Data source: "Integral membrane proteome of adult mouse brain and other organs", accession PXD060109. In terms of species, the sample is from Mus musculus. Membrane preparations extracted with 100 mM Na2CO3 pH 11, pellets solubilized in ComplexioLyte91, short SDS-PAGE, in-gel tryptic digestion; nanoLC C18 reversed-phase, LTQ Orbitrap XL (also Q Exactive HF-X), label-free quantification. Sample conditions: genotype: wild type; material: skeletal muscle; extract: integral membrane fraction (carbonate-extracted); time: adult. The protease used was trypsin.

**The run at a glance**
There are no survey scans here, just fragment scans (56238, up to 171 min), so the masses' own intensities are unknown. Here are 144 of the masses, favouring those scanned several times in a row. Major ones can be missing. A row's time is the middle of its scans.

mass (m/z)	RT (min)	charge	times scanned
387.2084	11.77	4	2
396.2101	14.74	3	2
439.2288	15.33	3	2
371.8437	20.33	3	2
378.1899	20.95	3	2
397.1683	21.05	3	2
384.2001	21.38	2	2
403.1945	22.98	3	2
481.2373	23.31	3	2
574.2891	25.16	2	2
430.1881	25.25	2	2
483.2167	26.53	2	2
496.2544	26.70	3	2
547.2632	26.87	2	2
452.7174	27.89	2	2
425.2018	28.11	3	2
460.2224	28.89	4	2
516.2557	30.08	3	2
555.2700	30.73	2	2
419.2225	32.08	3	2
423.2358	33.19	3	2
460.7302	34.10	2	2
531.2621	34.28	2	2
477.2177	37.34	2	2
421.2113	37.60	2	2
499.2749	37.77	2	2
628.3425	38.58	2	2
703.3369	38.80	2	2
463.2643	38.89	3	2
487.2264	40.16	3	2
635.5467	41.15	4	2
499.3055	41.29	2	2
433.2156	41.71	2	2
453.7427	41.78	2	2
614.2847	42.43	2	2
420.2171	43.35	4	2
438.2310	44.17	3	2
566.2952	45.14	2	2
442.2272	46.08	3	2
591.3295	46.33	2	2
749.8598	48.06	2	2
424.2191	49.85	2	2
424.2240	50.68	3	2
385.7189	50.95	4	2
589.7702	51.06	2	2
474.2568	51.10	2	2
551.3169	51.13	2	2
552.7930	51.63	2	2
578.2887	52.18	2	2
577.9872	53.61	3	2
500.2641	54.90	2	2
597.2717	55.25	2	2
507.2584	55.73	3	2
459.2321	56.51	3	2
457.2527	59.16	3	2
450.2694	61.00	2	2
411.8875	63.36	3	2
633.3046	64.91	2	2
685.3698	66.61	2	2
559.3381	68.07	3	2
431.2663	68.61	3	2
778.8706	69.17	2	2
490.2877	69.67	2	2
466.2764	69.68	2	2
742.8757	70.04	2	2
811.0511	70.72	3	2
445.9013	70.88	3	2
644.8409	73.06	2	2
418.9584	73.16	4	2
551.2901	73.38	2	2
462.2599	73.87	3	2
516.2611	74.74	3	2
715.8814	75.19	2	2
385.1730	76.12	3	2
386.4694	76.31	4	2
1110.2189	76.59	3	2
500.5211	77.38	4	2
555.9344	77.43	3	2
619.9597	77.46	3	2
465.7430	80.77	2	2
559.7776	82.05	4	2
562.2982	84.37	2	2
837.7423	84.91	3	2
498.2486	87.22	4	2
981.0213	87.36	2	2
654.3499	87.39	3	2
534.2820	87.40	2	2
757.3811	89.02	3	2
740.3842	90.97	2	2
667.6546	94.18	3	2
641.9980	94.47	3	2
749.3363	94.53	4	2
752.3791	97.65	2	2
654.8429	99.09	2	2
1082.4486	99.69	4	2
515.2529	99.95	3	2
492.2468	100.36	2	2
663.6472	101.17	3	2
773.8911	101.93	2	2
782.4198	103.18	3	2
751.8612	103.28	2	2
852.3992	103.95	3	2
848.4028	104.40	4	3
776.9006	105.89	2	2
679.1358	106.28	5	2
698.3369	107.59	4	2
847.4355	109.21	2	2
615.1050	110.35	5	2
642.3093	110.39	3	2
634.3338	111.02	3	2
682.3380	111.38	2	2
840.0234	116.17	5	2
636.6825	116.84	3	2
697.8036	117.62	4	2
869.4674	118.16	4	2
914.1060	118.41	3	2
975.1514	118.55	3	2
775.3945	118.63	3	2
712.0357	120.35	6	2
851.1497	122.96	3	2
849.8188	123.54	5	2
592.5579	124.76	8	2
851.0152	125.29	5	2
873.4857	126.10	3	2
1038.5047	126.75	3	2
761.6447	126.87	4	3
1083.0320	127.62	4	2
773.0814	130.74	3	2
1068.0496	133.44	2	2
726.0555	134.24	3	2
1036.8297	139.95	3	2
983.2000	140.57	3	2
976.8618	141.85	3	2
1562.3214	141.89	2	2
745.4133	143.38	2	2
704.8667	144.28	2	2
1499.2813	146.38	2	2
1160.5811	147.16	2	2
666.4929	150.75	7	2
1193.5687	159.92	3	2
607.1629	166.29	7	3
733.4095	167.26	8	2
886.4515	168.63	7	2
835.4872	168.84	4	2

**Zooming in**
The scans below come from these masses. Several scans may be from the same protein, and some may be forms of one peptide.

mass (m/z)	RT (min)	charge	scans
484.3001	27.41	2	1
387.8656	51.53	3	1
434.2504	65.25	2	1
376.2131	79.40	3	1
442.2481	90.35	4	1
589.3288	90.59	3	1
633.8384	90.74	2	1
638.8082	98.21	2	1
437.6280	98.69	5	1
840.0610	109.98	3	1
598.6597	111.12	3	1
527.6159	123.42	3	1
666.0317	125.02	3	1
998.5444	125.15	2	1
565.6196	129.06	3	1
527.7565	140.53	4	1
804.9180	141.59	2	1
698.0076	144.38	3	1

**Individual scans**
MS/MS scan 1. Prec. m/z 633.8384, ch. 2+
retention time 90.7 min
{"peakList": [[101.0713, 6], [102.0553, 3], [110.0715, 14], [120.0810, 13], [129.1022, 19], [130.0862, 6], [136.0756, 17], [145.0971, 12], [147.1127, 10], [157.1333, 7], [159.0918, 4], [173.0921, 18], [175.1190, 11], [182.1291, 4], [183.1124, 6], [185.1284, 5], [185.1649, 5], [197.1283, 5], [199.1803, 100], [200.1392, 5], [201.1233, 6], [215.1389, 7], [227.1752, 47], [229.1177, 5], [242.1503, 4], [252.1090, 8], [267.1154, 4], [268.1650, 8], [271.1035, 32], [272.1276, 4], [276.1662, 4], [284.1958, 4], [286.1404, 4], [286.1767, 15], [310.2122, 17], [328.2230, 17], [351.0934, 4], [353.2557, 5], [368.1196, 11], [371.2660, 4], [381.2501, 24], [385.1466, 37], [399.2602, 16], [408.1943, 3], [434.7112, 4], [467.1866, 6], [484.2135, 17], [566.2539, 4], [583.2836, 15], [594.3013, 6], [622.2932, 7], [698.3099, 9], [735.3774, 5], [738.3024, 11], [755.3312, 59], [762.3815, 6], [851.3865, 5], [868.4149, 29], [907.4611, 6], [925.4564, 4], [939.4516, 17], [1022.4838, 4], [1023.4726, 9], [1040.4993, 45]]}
Assignment: LITAIGDVVNHD (0.99)
Protein: Glycogen phosphorylase, muscle form (Pygm, Q9WUB3)
Peaks accounted for:
110.07	Imm-H
145.10	TA-28 internal
157.13	AI-28 internal
173.09	TA internal
185.13	AI internal
197.13	IT-18 internal
199.18	a2
215.14	IT internal
227.18	b2
242.15	AIG internal
252.11	NH internal
268.17	ITA-18 internal
271.10	y2
286.14	IGD internal
286.18	ITA internal
310.21	b3-18
328.22	b3
368.12	y3-17
371.27	a4
381.25	b4-18
385.15	y3
399.26	b4
434.71	y8^2
467.19	y4-17
484.21	y4
566.25	y5-17
583.28	y5
698.31	y6
738.30	y7-17
755.33	y7
851.39	y8-17
868.41	y8
939.45	y9
1022.48	y10-18
1023.47	y10-17
1040.50	y10

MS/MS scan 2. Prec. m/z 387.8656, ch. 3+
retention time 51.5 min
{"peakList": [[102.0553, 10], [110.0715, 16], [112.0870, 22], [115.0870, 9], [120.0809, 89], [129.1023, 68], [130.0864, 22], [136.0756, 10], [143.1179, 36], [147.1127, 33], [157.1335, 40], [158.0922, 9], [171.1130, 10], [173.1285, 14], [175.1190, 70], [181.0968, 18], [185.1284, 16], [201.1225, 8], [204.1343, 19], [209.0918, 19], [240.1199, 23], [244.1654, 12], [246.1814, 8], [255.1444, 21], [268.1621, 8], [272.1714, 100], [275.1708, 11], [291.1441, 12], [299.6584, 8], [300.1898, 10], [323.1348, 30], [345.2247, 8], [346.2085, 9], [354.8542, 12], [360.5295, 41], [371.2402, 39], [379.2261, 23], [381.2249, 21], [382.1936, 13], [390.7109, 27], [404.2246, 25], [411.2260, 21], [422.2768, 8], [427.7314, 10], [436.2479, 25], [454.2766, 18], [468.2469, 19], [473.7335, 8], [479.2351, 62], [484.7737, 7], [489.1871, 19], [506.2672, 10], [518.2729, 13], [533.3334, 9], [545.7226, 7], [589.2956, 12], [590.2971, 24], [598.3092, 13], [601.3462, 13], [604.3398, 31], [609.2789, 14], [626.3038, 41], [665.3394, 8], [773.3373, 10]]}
Assignment: EPNRFM[Oxidation]VPR (0.99)
Protein: Glycogen phosphorylase, muscle form (Pygm, Q9WUB3)
Peaks accounted for:
102.06	a1
112.09	Imm-R-17
120.08	Imm-F
158.09	y1-17
175.12	y1
209.09	b2-18
240.12	b4-18^2
255.14	y2-17
272.17	y2
323.13	b3-18
371.24	y3
379.23	y6-64^2
382.19	precursor-17^3
411.23	y6^2
436.25	y7-64^2
454.28	y4-64
468.25	y7^2
479.24	b4-18
518.27	y4
601.35	y5-64
626.30	b5-18
665.34	y5
773.34	b6-18

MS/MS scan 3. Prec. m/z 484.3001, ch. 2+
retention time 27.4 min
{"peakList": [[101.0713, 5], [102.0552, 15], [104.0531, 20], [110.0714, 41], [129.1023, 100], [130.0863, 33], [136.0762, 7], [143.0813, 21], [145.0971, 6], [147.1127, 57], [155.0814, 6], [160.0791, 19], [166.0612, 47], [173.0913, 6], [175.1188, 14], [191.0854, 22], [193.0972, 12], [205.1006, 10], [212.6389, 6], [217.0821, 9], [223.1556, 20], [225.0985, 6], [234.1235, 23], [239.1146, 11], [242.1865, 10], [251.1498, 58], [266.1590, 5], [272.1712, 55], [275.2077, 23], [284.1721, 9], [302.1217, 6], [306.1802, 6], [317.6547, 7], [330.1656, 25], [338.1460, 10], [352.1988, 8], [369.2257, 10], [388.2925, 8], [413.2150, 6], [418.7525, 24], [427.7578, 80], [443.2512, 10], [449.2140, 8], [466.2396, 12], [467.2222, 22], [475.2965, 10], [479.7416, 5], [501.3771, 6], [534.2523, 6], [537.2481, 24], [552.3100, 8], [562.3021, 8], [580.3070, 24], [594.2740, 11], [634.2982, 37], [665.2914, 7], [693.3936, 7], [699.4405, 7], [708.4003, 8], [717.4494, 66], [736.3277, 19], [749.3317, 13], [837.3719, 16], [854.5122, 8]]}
Assignment: IHSEILKK (0.99)
Protein: Glycogen phosphorylase, muscle form (Pygm, Q9WUB3)
Peaks accounted for:
102.06	Imm-E
110.07	Imm-H
129.10	y1-18
130.09	y1-17
147.11	y1
217.08	SE internal
223.16	a2
225.10	HS internal
242.19	LK internal
251.15	b2
275.21	y2
330.17	SEI internal
388.29	y3
418.75	y7-18^2
427.76	y7^2
443.25	SEIL internal
449.21	b4-18
467.22	b4
475.30	precursor-18^2
501.38	y4
552.31	a5
562.30	b5-18
580.31	b5
693.39	b6
699.44	y6-18
717.45	y6
854.51	y7

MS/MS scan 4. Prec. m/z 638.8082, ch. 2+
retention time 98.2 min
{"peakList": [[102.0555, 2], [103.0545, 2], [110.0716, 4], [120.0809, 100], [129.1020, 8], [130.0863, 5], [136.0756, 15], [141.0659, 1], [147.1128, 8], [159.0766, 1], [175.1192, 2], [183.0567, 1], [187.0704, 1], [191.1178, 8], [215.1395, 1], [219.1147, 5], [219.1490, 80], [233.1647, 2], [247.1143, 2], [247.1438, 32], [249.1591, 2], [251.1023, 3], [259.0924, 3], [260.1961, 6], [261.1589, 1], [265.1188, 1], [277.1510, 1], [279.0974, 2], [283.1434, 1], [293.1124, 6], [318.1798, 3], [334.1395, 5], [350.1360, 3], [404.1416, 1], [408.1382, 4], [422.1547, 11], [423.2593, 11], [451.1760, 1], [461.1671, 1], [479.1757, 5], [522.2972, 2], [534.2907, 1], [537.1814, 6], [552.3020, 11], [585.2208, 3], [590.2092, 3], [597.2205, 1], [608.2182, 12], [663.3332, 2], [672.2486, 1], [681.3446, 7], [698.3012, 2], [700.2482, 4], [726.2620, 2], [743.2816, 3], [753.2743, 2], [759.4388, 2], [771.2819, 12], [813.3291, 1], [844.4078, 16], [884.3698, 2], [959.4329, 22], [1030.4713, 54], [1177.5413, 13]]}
Assignment: VFADYEEYIK (0.99)
Protein: Glycogen phosphorylase, muscle form (Pygm, Q9WUB3)
Peaks accounted for:
102.06	Imm-E
120.08	Imm-F
129.10	y1-18
130.09	y1-17
136.08	Imm-Y
147.11	y1
159.08	AD-28 internal
187.07	AD internal
191.12	FA-28 internal
219.11	FA internal
219.15	a2
247.14	b2
251.10	DY-28 internal
259.09	EE internal
260.20	y2
265.12	YE-28 internal
279.10	DY internal
293.11	YE internal
318.18	b3
334.14	FAD internal
350.14	ADY internal
404.14	YEE-18 internal
408.14	DYE internal
422.15	YEE internal
423.26	y3
479.18	ADYE internal
534.29	y4-18
537.18	DYEE internal
552.30	y4
585.22	YEEY internal
663.33	y5-18
681.34	y5
844.41	y6
959.43	y7
1030.47	y8
1177.54	y9

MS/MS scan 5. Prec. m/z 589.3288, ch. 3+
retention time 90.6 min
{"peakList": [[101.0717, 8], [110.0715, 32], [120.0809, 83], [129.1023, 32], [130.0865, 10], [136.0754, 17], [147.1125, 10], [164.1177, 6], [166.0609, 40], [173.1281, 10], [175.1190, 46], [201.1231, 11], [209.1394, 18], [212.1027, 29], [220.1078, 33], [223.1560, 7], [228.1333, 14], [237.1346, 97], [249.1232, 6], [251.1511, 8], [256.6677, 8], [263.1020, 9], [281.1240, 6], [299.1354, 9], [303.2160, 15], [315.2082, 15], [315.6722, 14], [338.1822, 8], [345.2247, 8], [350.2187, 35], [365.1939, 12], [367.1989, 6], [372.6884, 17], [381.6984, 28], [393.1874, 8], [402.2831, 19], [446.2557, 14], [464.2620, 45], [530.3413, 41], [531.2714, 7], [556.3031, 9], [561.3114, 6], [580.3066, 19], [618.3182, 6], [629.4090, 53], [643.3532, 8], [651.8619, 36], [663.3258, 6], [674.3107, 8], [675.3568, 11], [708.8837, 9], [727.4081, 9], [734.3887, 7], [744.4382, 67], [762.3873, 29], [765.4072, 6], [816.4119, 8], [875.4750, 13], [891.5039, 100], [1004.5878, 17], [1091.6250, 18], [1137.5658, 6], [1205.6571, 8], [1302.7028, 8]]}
Assignment: VHINPNSLFDVQVKR (0.99)
Protein: Glycogen phosphorylase, muscle form (Pygm, Q9WUB3)
Peaks accounted for:
101.07	Imm-Q
110.07	Imm-H
120.08	Imm-F
173.13	SL-28 internal
175.12	y1
201.12	SL internal
209.14	a2
212.10	NP internal
223.16	HI-28 internal
228.13	IN internal
237.13	b2
251.15	HI internal
263.10	FD internal
281.12	PNS-18 internal
299.14	PNS internal
303.22	y2
315.21	y5^2
338.18	b6^2
350.22	b3
365.19	HIN internal
381.70	b7^2
402.28	y3
446.26	y7^2
464.26	b4
530.34	y4
556.30	y14^3
561.31	b5
629.41	y5
643.35	y11-17^2
651.86	y11^2
674.31	PNSLFD internal
675.36	b6
708.88	y12^2
727.41	y6-17
744.44	y6
762.39	b7
875.48	b8
891.50	y7
1004.59	y8
1091.63	y9
1137.57	b10
1205.66	y10

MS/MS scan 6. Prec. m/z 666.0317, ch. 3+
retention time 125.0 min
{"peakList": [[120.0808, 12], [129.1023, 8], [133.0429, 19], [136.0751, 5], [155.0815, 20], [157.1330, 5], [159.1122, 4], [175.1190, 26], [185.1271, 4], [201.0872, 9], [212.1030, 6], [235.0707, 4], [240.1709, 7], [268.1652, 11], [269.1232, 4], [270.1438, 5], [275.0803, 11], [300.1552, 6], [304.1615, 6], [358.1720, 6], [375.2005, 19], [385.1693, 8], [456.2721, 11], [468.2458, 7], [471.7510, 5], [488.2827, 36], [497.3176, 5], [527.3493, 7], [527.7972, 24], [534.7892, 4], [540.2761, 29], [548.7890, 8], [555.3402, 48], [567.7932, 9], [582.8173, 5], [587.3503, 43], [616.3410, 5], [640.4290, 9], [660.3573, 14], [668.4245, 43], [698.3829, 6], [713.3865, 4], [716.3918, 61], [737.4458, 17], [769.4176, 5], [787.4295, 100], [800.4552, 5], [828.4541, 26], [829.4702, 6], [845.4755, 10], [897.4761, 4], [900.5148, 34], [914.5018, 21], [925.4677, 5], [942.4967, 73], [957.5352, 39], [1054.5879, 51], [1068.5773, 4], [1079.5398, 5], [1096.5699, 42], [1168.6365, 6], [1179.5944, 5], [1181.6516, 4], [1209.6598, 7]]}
Assignment: RWLVLC[Carbamidomethyl]NPGLAEVIAER (0.99)
Protein: Glycogen phosphorylase, muscle form (Pygm, Q9WUB3)
Peaks accounted for:
133.04	Imm-C(cam)
155.08	PG internal
157.13	LA-28 internal
175.12	y1
185.13	LA internal
201.09	AE internal
212.10	NP internal
268.17	PGL internal
269.12	NPG internal
275.08	C[Carbamidomethyl]N internal
300.16	AEV internal
304.16	y2
358.17	y3-17
375.20	y3
456.27	b3
468.25	PGLAE internal
471.75	b7^2
488.28	y4
527.80	y10^2
540.28	b9-17^2
548.79	b9^2
555.34	b4
587.35	y5
640.43	a5
660.36	precursor-17^3
668.42	b5
698.38	y6-18
716.39	y6
769.42	y7-18
787.43	y7
800.46	a6
828.45	b6
900.51	y8
914.50	a7
925.47	b7-17
942.50	b7
957.54	y9
1054.59	y10
1068.58	a9
1079.54	b9-17
1096.57	b9
1168.64	y11
1209.66	b10

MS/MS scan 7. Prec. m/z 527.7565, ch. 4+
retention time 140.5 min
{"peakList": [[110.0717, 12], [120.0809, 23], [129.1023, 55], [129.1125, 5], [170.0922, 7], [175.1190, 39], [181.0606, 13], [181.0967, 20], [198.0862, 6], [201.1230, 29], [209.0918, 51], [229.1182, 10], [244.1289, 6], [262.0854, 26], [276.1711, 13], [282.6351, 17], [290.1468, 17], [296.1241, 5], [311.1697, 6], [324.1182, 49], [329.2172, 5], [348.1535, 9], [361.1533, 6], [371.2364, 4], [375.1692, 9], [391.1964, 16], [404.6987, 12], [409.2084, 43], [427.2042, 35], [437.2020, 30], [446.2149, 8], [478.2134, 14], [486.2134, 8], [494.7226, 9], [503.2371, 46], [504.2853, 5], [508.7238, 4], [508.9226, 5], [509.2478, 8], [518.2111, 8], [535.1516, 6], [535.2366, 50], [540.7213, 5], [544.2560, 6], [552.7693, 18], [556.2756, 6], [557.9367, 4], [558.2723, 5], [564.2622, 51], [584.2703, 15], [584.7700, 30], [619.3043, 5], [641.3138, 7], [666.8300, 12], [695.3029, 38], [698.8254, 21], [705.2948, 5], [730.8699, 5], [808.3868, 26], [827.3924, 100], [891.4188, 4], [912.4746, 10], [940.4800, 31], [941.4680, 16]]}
Assignment: [Gln->pyro-Glu]-QPDLFKDIVNM[Oxidation]LMHHDR (0.99)
Protein: Glycogen phosphorylase, muscle form (Pygm, Q9WUB3)
Peaks accounted for:
110.07	Imm-H
120.08	Imm-F
129.11	Imm-R
175.12	y1
181.10	a2
201.12	DL-28 internal
209.09	b2
229.12	DL internal
244.13	KD internal
262.09	NM[Oxidation] internal
276.17	FK internal
282.64	y4^2
290.15	y2
296.12	a3
324.12	b3
348.15	y5^2
361.15	VNM[Oxidation] internal
375.17	NM[Oxidation]L internal
391.20	FKD internal
404.70	y6^2
409.21	a4
427.20	y3
437.20	b4
446.21	y7-64^2
478.21	y7^2
503.24	y8-64^2
508.92	y12^3
535.24	y8^2
552.77	y9-64^2
556.28	a5
557.94	y13^3
558.27	y13^3 isotope
564.26	y4
584.27	b5
584.77	y9^2
641.31	y10^2
666.83	y11-64^2
695.30	y5
698.83	y11^2
808.39	y6
827.39	b7
891.42	y7-64
912.47	a8
940.48	b8

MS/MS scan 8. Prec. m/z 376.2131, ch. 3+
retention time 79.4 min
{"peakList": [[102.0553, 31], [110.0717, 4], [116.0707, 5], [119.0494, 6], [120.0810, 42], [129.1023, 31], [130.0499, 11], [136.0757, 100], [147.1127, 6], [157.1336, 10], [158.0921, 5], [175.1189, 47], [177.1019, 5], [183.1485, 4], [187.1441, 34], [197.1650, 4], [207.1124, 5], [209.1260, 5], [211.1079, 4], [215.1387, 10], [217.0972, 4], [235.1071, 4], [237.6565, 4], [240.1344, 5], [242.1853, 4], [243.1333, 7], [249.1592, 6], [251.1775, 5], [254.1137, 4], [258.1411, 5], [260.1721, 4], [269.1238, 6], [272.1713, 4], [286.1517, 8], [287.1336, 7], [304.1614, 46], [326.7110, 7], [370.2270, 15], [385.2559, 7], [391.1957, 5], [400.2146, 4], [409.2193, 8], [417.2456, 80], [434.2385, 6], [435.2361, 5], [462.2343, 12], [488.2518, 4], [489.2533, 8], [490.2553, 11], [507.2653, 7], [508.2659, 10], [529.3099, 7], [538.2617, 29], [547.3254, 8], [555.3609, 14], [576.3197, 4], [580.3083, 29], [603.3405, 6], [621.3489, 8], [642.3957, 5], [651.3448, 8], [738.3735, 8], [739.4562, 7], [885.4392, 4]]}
Assignment: LKFSAYLER (0.99)
Protein: Glycogen phosphorylase, muscle form (Pygm, Q9WUB3)
Peaks accounted for:
102.06	Imm-E
120.08	Imm-F
136.08	Imm-Y
158.09	y1-17
175.12	y1
207.11	FS-28 internal
209.13	y3^2
215.14	LE-28 internal
217.10	FS-18 internal
235.11	FS internal
242.19	b2
243.13	LE internal
286.15	y2-18
287.13	y2-17
304.16	y2
400.21	y3-17
417.25	y3
434.24	KFSA internal
529.31	b5-18
547.33	b5
580.31	y4
651.34	y5
738.37	y6
885.44	y7

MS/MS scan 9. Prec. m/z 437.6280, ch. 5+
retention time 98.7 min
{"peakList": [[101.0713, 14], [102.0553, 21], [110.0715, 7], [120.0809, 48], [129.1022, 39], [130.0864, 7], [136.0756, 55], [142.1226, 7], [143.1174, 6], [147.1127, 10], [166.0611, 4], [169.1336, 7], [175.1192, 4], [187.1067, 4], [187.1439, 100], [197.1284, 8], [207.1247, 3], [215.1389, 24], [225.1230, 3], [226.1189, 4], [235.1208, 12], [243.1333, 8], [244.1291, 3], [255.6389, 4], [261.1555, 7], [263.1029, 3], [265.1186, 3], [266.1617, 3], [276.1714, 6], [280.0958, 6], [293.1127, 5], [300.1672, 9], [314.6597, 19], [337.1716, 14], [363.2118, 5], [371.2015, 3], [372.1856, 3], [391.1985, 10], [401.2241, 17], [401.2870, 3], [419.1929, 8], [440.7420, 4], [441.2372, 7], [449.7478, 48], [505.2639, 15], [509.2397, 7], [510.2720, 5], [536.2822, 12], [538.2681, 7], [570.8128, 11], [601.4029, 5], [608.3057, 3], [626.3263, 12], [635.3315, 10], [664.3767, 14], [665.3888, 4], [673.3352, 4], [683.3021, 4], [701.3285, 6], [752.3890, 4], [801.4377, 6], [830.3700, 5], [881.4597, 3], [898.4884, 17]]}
Assignment: TIFKDFYELEPHKFQNK (0.99)
Protein: Glycogen phosphorylase, muscle form (Pygm, Q9WUB3)
Peaks accounted for:
101.07	Imm-Q
102.06	Imm-E
110.07	Imm-H
120.08	Imm-F
129.10	y1-18
130.09	y1-17
136.08	Imm-Y
147.11	y1
187.14	a2
197.13	b2-18
207.12	PH-28 internal
215.14	b2
225.12	EL-18 internal
235.12	PH internal
243.13	EL internal
244.13	y2-17
261.16	y2
263.10	DF internal
265.12	YE-28 internal
266.16	HK internal
276.17	FK internal
293.11	YE internal
300.17	y7^3
363.21	PHK internal
371.20	y3-18
372.19	y3-17
391.20	FKD internal
401.22	y6^2
441.24	y7-17^2
449.75	y7^2
505.26	y8-18^2
536.28	y4
538.27	FKDF internal
570.81	y9^2
608.31	y14^3
626.33	y10-18^2
635.33	y10^2
664.38	y5
801.44	y6
881.46	y7-17
898.49	y7

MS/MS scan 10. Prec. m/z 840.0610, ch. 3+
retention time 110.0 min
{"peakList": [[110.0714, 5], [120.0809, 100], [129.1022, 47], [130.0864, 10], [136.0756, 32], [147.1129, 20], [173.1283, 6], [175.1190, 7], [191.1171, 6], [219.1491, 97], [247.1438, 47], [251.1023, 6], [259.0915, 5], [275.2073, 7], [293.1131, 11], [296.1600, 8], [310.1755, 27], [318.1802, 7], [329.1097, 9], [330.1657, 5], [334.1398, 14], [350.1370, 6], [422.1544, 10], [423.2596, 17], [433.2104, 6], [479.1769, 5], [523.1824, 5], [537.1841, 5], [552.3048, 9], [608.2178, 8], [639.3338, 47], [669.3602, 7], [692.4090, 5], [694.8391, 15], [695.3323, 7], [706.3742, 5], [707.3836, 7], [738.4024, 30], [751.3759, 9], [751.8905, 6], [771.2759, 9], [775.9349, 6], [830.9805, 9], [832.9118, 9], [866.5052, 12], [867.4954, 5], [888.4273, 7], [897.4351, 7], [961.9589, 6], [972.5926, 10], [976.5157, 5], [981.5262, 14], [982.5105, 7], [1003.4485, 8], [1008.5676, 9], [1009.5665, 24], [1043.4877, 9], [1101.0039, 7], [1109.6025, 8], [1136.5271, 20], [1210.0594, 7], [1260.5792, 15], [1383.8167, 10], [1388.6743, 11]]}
Relative to scan 4, this peptide measures about 1241.56 Da heavier. Shared peaks include that scan's b2, b3 and y1.
Assignment: VFADYEEYIKC[Trioxidation]QDKVSELYK (0.90)
Protein: Glycogen phosphorylase, muscle form (Pygm, Q9WUB3)
Peaks accounted for:
120.08	Imm-F
129.10	y1-18
130.09	y1-17
136.08	Imm-Y
147.11	y1
219.15	a2
247.14	b2
259.09	EE internal
293.11	YE internal
310.18	y2
318.18	b3
330.17	SEL internal
334.14	FAD internal
350.14	ADY internal
422.15	YEE internal
423.26	y3
433.21	b4
479.18	ADYE internal
523.18	KC[Trioxidation]QD internal
537.18	DYEE internal
552.30	y4
639.33	y5
694.84	y11^2
738.40	y6
751.38	y12^2
832.91	y13^2
866.51	y7
888.43	y14-18^2
897.44	y14^2
961.96	y15^2
981.53	y8
1043.49	y16^2
1101.00	y17^2
1136.53	y18^2
1210.06	y19^2
1260.58	y10
1388.67	y11

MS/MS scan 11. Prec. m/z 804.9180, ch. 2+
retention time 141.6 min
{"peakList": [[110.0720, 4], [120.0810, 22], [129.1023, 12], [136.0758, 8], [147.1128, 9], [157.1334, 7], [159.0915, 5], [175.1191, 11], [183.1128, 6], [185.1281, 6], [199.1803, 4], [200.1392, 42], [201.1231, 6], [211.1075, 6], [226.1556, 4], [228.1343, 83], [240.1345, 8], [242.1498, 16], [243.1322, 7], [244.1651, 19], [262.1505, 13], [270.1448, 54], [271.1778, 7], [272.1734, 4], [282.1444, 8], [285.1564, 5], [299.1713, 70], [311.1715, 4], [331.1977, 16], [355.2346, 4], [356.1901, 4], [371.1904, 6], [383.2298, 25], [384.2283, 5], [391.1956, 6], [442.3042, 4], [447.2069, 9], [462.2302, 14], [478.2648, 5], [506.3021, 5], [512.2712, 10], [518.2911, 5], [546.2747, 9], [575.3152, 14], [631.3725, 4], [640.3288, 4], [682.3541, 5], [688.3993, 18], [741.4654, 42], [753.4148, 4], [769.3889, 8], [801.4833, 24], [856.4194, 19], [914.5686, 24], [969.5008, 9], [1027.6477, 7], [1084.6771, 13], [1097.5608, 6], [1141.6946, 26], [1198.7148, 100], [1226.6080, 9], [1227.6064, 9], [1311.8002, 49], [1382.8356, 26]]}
Assignment: [Formyl]-QIIEQLSSGFFSPK (0.90)
Protein: Glycogen phosphorylase, muscle form (Pygm, Q9WUB3)
Peaks accounted for:
120.08	Imm-F
129.10	y1-18
147.11	y1
226.16	y2-18
242.15	a2
244.17	y2
270.14	b2
331.20	y3
355.23	a3
371.19	IEQ internal
383.23	b3
478.26	y4
512.27	b4
640.33	b5
682.35	y6
753.41	b6
769.39	y7
856.42	y8
969.50	y9
1097.56	y10
1226.61	y11
1227.61	y11 isotope

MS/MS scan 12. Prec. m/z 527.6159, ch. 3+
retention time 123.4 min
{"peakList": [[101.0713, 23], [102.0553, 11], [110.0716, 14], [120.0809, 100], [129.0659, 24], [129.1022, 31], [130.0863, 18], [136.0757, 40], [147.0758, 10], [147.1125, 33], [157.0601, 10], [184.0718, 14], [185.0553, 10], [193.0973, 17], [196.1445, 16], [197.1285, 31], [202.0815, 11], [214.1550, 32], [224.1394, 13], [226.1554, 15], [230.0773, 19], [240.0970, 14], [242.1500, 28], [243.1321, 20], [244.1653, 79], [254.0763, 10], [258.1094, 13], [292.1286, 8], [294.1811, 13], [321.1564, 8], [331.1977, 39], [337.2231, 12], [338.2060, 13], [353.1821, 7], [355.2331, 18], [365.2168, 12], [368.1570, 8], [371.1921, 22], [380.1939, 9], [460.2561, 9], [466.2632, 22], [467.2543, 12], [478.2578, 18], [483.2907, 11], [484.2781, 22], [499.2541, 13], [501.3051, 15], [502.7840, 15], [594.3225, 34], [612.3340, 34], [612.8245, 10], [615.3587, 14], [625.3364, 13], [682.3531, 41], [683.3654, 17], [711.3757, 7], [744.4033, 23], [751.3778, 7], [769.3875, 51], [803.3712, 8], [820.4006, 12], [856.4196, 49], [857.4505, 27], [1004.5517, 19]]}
Relative to scan 11, the neutral mass is about 28.00 Da lighter. Shared peaks include that scan's y1, y2, y3, y6, y7 and y8. Shifted by that mass: that scan's b2 to 242.15, b3 to 355.23, b4 to 484.28, b5 to 612.33.
Assignment: QIIEQLSSGFFSPK (0.99)
Protein: Glycogen phosphorylase, muscle form (Pygm, Q9WUB3)
Peaks accounted for:
101.07	a1
102.06	Imm-E
120.08	Imm-F
129.10	y1-18
130.09	y1-17
147.11	y1
214.16	a2
224.14	b2-18
226.16	y2-18
240.10	EQ-18 internal
242.15	b2
243.13	IE internal
244.17	y2
258.11	EQ internal
292.13	SGF internal
331.20	y3
337.22	b3-18
338.21	b3-17
353.18	IEQ-18 internal
355.23	b3
371.19	IEQ internal
460.26	y4-18
466.26	b4-18
467.25	b4-17
484.28	b4
594.32	b5-18
612.33	b5
625.34	y5
682.35	y6
751.38	y7-18
769.39	y7
856.42	y8

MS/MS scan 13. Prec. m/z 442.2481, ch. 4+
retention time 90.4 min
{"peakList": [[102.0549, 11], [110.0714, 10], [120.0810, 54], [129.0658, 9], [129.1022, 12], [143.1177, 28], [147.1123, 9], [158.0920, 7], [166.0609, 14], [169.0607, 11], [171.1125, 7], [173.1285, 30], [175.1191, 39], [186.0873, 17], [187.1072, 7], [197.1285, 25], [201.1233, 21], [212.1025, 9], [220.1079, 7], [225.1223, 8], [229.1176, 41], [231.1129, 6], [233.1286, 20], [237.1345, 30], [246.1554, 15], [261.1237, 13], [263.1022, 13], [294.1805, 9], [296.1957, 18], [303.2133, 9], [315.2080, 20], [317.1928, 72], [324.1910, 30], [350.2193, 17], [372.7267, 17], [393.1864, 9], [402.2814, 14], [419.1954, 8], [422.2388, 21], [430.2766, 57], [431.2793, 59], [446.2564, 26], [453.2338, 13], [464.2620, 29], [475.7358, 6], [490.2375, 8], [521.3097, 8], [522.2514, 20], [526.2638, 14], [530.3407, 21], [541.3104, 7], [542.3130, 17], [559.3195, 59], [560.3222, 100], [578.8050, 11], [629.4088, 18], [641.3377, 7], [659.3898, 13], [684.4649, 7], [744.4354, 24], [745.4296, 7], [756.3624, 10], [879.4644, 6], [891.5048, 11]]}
Same neutral mass as scan 5, at another charge and at about the same time. Shared peaks include that scan's y2, y3, y4, y5, y5^2, y6, y7 and y7^2.
Assignment: VHINPNSLFDVQVKR (0.99)
Protein: Glycogen phosphorylase, muscle form (Pygm, Q9WUB3)
Peaks accounted for:
110.07	Imm-H
120.08	Imm-F
158.09	y1-17
175.12	y1
237.13	b2
303.21	y2
315.21	y5^2
350.22	b3
402.28	y3
446.26	y7^2
464.26	b4
530.34	y4
629.41	y5
744.44	y6
891.50	y7

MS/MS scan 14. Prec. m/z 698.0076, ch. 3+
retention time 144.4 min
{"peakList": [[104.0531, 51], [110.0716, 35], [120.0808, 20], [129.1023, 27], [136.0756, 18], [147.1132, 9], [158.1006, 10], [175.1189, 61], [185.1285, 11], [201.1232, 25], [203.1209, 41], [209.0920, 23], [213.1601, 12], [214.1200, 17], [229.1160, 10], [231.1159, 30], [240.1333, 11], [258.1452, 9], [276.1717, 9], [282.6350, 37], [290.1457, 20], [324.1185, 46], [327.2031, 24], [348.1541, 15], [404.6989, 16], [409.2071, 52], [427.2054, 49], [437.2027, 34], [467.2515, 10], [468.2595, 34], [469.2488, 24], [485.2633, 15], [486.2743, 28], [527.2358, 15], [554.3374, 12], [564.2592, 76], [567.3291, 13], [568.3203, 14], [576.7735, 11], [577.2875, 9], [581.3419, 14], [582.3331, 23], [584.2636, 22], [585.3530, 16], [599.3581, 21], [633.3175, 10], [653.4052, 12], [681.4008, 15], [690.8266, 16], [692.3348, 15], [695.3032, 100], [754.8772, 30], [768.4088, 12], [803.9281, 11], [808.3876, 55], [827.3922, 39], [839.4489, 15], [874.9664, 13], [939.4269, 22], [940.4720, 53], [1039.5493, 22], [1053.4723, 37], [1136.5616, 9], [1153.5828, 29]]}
Compared with scan 7, the neutral mass is about 16.00 Da lighter. Shared peaks include scan 7's y2, y3, y4, y4^2, y5, y5^2, y6 and y6^2. Shifted by that mass, divided by the ion's charge: scan 7's y8^2 to 527.24, y9^2 to 576.77, y10^2 to 633.32, y11^2 to 690.83.
Assignment: [Gln->pyro-Glu]-QPDLFKDIVNMLMHHDR (0.99)
Protein: Glycogen phosphorylase, muscle form (Pygm, Q9WUB3)
Peaks accounted for:
104.05	Imm-M
110.07	Imm-H
120.08	Imm-F
175.12	y1
201.12	DL-28 internal
209.09	b2
213.16	IV internal
214.12	VN internal
229.12	DL internal
276.17	FK internal
282.64	y4^2
290.15	y2
324.12	b3
327.20	IVN internal
348.15	y5^2
404.70	y6^2
409.21	a4
427.21	y3
437.20	b4
527.24	y8^2
564.26	y4
576.77	y9^2
584.26	b5
633.32	y10^2
690.83	y11^2
692.33	precursor-17^3
695.30	y5
754.88	y12^2
808.39	y6
827.39	b7
939.43	y7
940.47	b8
1039.55	b9
1053.47	y8
1136.56	b10-17
1153.58	b10

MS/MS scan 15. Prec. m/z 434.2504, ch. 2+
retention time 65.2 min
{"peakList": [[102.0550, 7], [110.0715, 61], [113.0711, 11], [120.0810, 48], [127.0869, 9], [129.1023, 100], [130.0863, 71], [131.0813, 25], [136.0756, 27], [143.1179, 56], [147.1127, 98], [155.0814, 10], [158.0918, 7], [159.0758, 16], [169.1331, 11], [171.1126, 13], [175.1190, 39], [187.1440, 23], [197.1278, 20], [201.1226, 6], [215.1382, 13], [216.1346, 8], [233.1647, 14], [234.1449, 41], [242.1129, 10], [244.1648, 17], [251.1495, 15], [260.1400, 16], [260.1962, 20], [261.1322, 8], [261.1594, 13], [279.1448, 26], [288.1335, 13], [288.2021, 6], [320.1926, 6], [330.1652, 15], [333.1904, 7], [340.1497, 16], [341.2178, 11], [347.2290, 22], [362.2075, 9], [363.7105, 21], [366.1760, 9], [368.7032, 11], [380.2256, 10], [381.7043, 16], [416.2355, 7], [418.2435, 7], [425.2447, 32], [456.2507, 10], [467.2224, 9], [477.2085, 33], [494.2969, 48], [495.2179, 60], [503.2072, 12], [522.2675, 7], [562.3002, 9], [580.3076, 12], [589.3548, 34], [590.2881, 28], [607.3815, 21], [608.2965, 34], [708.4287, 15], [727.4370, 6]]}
Assignment: [Formyl]-IHSEILK (0.90)
Protein: Glycogen phosphorylase, muscle form (Pygm, Q9WUB3)
Peaks accounted for:
102.06	Imm-E
110.07	Imm-H
129.10	y1-18
130.09	y1-17
147.11	y1
251.15	a2
260.20	y2
261.13	b2-18
279.14	b2
330.17	SEI internal
363.71	y6^2
366.18	b3
425.24	precursor-18^2
467.22	a4
477.21	b4-18
495.22	b4
580.31	a5
589.35	y5
590.29	b5-18
608.30	b5

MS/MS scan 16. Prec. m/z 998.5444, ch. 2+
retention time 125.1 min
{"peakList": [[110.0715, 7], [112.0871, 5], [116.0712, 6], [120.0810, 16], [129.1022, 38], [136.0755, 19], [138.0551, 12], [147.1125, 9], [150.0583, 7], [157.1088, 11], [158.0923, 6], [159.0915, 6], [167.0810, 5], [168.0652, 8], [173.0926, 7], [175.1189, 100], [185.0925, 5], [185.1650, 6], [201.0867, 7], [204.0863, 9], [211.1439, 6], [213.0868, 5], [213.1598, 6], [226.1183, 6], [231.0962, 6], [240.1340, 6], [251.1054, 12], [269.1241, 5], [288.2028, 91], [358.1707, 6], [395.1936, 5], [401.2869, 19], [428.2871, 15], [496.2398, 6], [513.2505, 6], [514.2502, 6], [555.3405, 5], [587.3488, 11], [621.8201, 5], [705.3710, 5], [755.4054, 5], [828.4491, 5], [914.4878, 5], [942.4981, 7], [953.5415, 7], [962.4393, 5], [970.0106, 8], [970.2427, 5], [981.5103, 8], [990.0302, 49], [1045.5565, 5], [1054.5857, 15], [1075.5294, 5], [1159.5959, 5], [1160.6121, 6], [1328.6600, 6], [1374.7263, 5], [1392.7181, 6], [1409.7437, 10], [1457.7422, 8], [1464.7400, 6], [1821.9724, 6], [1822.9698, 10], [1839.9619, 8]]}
Same neutral mass as scan 6, in a different charge state and at about the same time. Recurring here: scan 6's b4, b6, b7, y1, y5 and y10.
Assignment: RWLVLC[Carbamidomethyl]NPGLAEVIAER (0.90)
Protein: Glycogen phosphorylase, muscle form (Pygm, Q9WUB3)
Peaks accounted for:
112.09	Imm-R-17
157.11	y1-18
158.09	y1-17
159.09	Imm-W
175.12	y1
269.12	NPG internal
358.17	y3-17
555.34	b4
587.35	y5
705.37	b12^2
828.45	b6
942.50	b7
990.03	precursor-17^2
1054.59	y10
1328.66	y12
1392.72	b12-17
1409.74	b12
1821.97	b16
1822.97	y16-17
1839.96	y16

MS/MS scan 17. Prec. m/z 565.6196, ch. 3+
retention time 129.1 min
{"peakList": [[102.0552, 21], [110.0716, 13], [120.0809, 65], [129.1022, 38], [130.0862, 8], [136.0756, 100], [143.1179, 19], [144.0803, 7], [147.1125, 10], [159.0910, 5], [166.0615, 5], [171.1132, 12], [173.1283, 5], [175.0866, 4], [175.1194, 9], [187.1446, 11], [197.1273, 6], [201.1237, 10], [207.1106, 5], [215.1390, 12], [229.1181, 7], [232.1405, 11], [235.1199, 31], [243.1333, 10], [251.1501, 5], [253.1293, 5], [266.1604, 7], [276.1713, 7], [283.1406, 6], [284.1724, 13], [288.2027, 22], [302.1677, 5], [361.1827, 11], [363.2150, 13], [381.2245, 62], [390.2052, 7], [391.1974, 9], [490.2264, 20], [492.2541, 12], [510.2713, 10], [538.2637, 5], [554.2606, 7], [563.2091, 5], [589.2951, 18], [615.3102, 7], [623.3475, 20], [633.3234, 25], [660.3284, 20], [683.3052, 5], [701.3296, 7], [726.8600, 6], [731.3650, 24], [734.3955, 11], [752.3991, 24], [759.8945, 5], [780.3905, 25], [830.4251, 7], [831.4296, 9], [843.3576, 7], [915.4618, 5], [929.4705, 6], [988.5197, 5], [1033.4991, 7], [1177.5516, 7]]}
Assignment: [Formyl]-TIFKDFYELEPHK (0.80)
Protein: Glycogen phosphorylase, muscle form (Pygm, Q9WUB3), if the peptide is right
Peaks accounted for:
102.06	a1
110.07	Imm-H
120.08	Imm-F
129.10	y1-18
130.09	y1-17
136.08	Imm-Y
147.11	y1
215.14	a2
235.12	PH internal
243.13	b2
266.16	y2-18
276.17	FK internal
284.17	y2
363.22	y3-18
381.22	y3
390.21	b3
391.20	FKD internal
492.25	y4-18
510.27	y4
538.26	FKDF internal
554.26	KDFY internal
615.31	b5-18
623.35	y5
633.32	b5
726.86	y11^2
752.40	y6
780.39	b6
915.46	y7
1177.55	y9

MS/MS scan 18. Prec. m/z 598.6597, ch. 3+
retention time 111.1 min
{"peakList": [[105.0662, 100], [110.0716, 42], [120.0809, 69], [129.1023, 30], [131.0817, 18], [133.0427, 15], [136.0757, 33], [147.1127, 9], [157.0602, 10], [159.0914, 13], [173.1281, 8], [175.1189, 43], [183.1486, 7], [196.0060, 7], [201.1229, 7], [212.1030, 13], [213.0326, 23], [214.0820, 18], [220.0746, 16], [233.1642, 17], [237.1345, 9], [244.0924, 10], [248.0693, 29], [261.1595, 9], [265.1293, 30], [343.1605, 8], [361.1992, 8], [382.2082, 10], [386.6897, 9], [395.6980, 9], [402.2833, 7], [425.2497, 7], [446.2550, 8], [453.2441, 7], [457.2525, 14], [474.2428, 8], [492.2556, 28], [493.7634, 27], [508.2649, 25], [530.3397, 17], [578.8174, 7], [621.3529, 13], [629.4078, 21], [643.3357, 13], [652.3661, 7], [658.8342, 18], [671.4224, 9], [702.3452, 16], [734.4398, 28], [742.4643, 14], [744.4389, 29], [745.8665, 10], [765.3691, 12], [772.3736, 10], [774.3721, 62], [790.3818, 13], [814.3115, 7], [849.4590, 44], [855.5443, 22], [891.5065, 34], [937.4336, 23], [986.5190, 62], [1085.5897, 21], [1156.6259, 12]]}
Compared with scan 5, this peptide measures about 27.99 Da heavier. The peaks in common include that scan's y1, y3, y4, y5, y6, y7 and y7^2. Shifted by that mass, divided by the ion's charge: that scan's b2 to 265.13, b4 to 492.26, b7 to 790.38, b7^2 to 395.70.
Assignment: [Formyl]-VHINPNSLFDVQVKR (0.85)
Protein: Glycogen phosphorylase, muscle form (Pygm, Q9WUB3)
Peaks accounted for:
110.07	Imm-H
120.08	Imm-F
175.12	y1
237.13	a2
265.13	b2
343.16	DVQ internal
386.69	b7-18^2
395.70	b7^2
402.28	y3
446.26	y7^2
474.24	b4-18
492.26	b4
530.34	y4
629.41	y5
744.44	y6
772.37	b7-18
790.38	b7
891.51	y7

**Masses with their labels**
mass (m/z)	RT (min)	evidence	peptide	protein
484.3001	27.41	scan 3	IHSEILKK	Pygm
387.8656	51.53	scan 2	EPNRFM[Oxidation]VPR	Pygm
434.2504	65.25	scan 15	[Formyl]-IHSEILK	Pygm
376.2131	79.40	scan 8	LKFSAYLER	Pygm
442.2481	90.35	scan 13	VHINPNSLFDVQVKR	Pygm
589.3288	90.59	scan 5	VHINPNSLFDVQVKR	Pygm
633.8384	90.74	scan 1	LITAIGDVVNHD	Pygm
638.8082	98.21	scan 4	VFADYEEYIK	Pygm
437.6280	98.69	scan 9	TIFKDFYELEPHKFQNK	Pygm
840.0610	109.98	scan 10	VFADYEEYIKC[Trioxidation]QDKVSELYK	Pygm
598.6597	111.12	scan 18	[Formyl]-VHINPNSLFDVQVKR	Pygm
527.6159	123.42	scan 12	QIIEQLSSGFFSPK	Pygm
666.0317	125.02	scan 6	RWLVLC[Carbamidomethyl]NPGLAEVIAER	Pygm
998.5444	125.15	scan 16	RWLVLC[Carbamidomethyl]NPGLAEVIAER	Pygm
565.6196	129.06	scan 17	[Formyl]-TIFKDFYELEPHK (uncertain)	Pygm, if the peptide is right
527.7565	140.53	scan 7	[Gln->pyro-Glu]-QPDLFKDIVNM[Oxidation]LMHHDR	Pygm
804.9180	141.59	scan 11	[Formyl]-QIIEQLSSGFFSPK	Pygm
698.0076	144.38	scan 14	[Gln->pyro-Glu]-QPDLFKDIVNMLMHHDR	Pygm

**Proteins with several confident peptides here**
- Scans 1, 2, 3, 4, 5, 6, 7, 8, 9, 10, 11, 12, 13, 14, 15, 16 and 18: 12 peptides of Glycogen phosphorylase, muscle form (Pygm, Q9WUB3). These scans cover residues 459-483, 491-507, 544-552, 556-570, 594-602, 623-634, 741-771 and 774-793 of its 842 residues. Scan 17 may belong here too.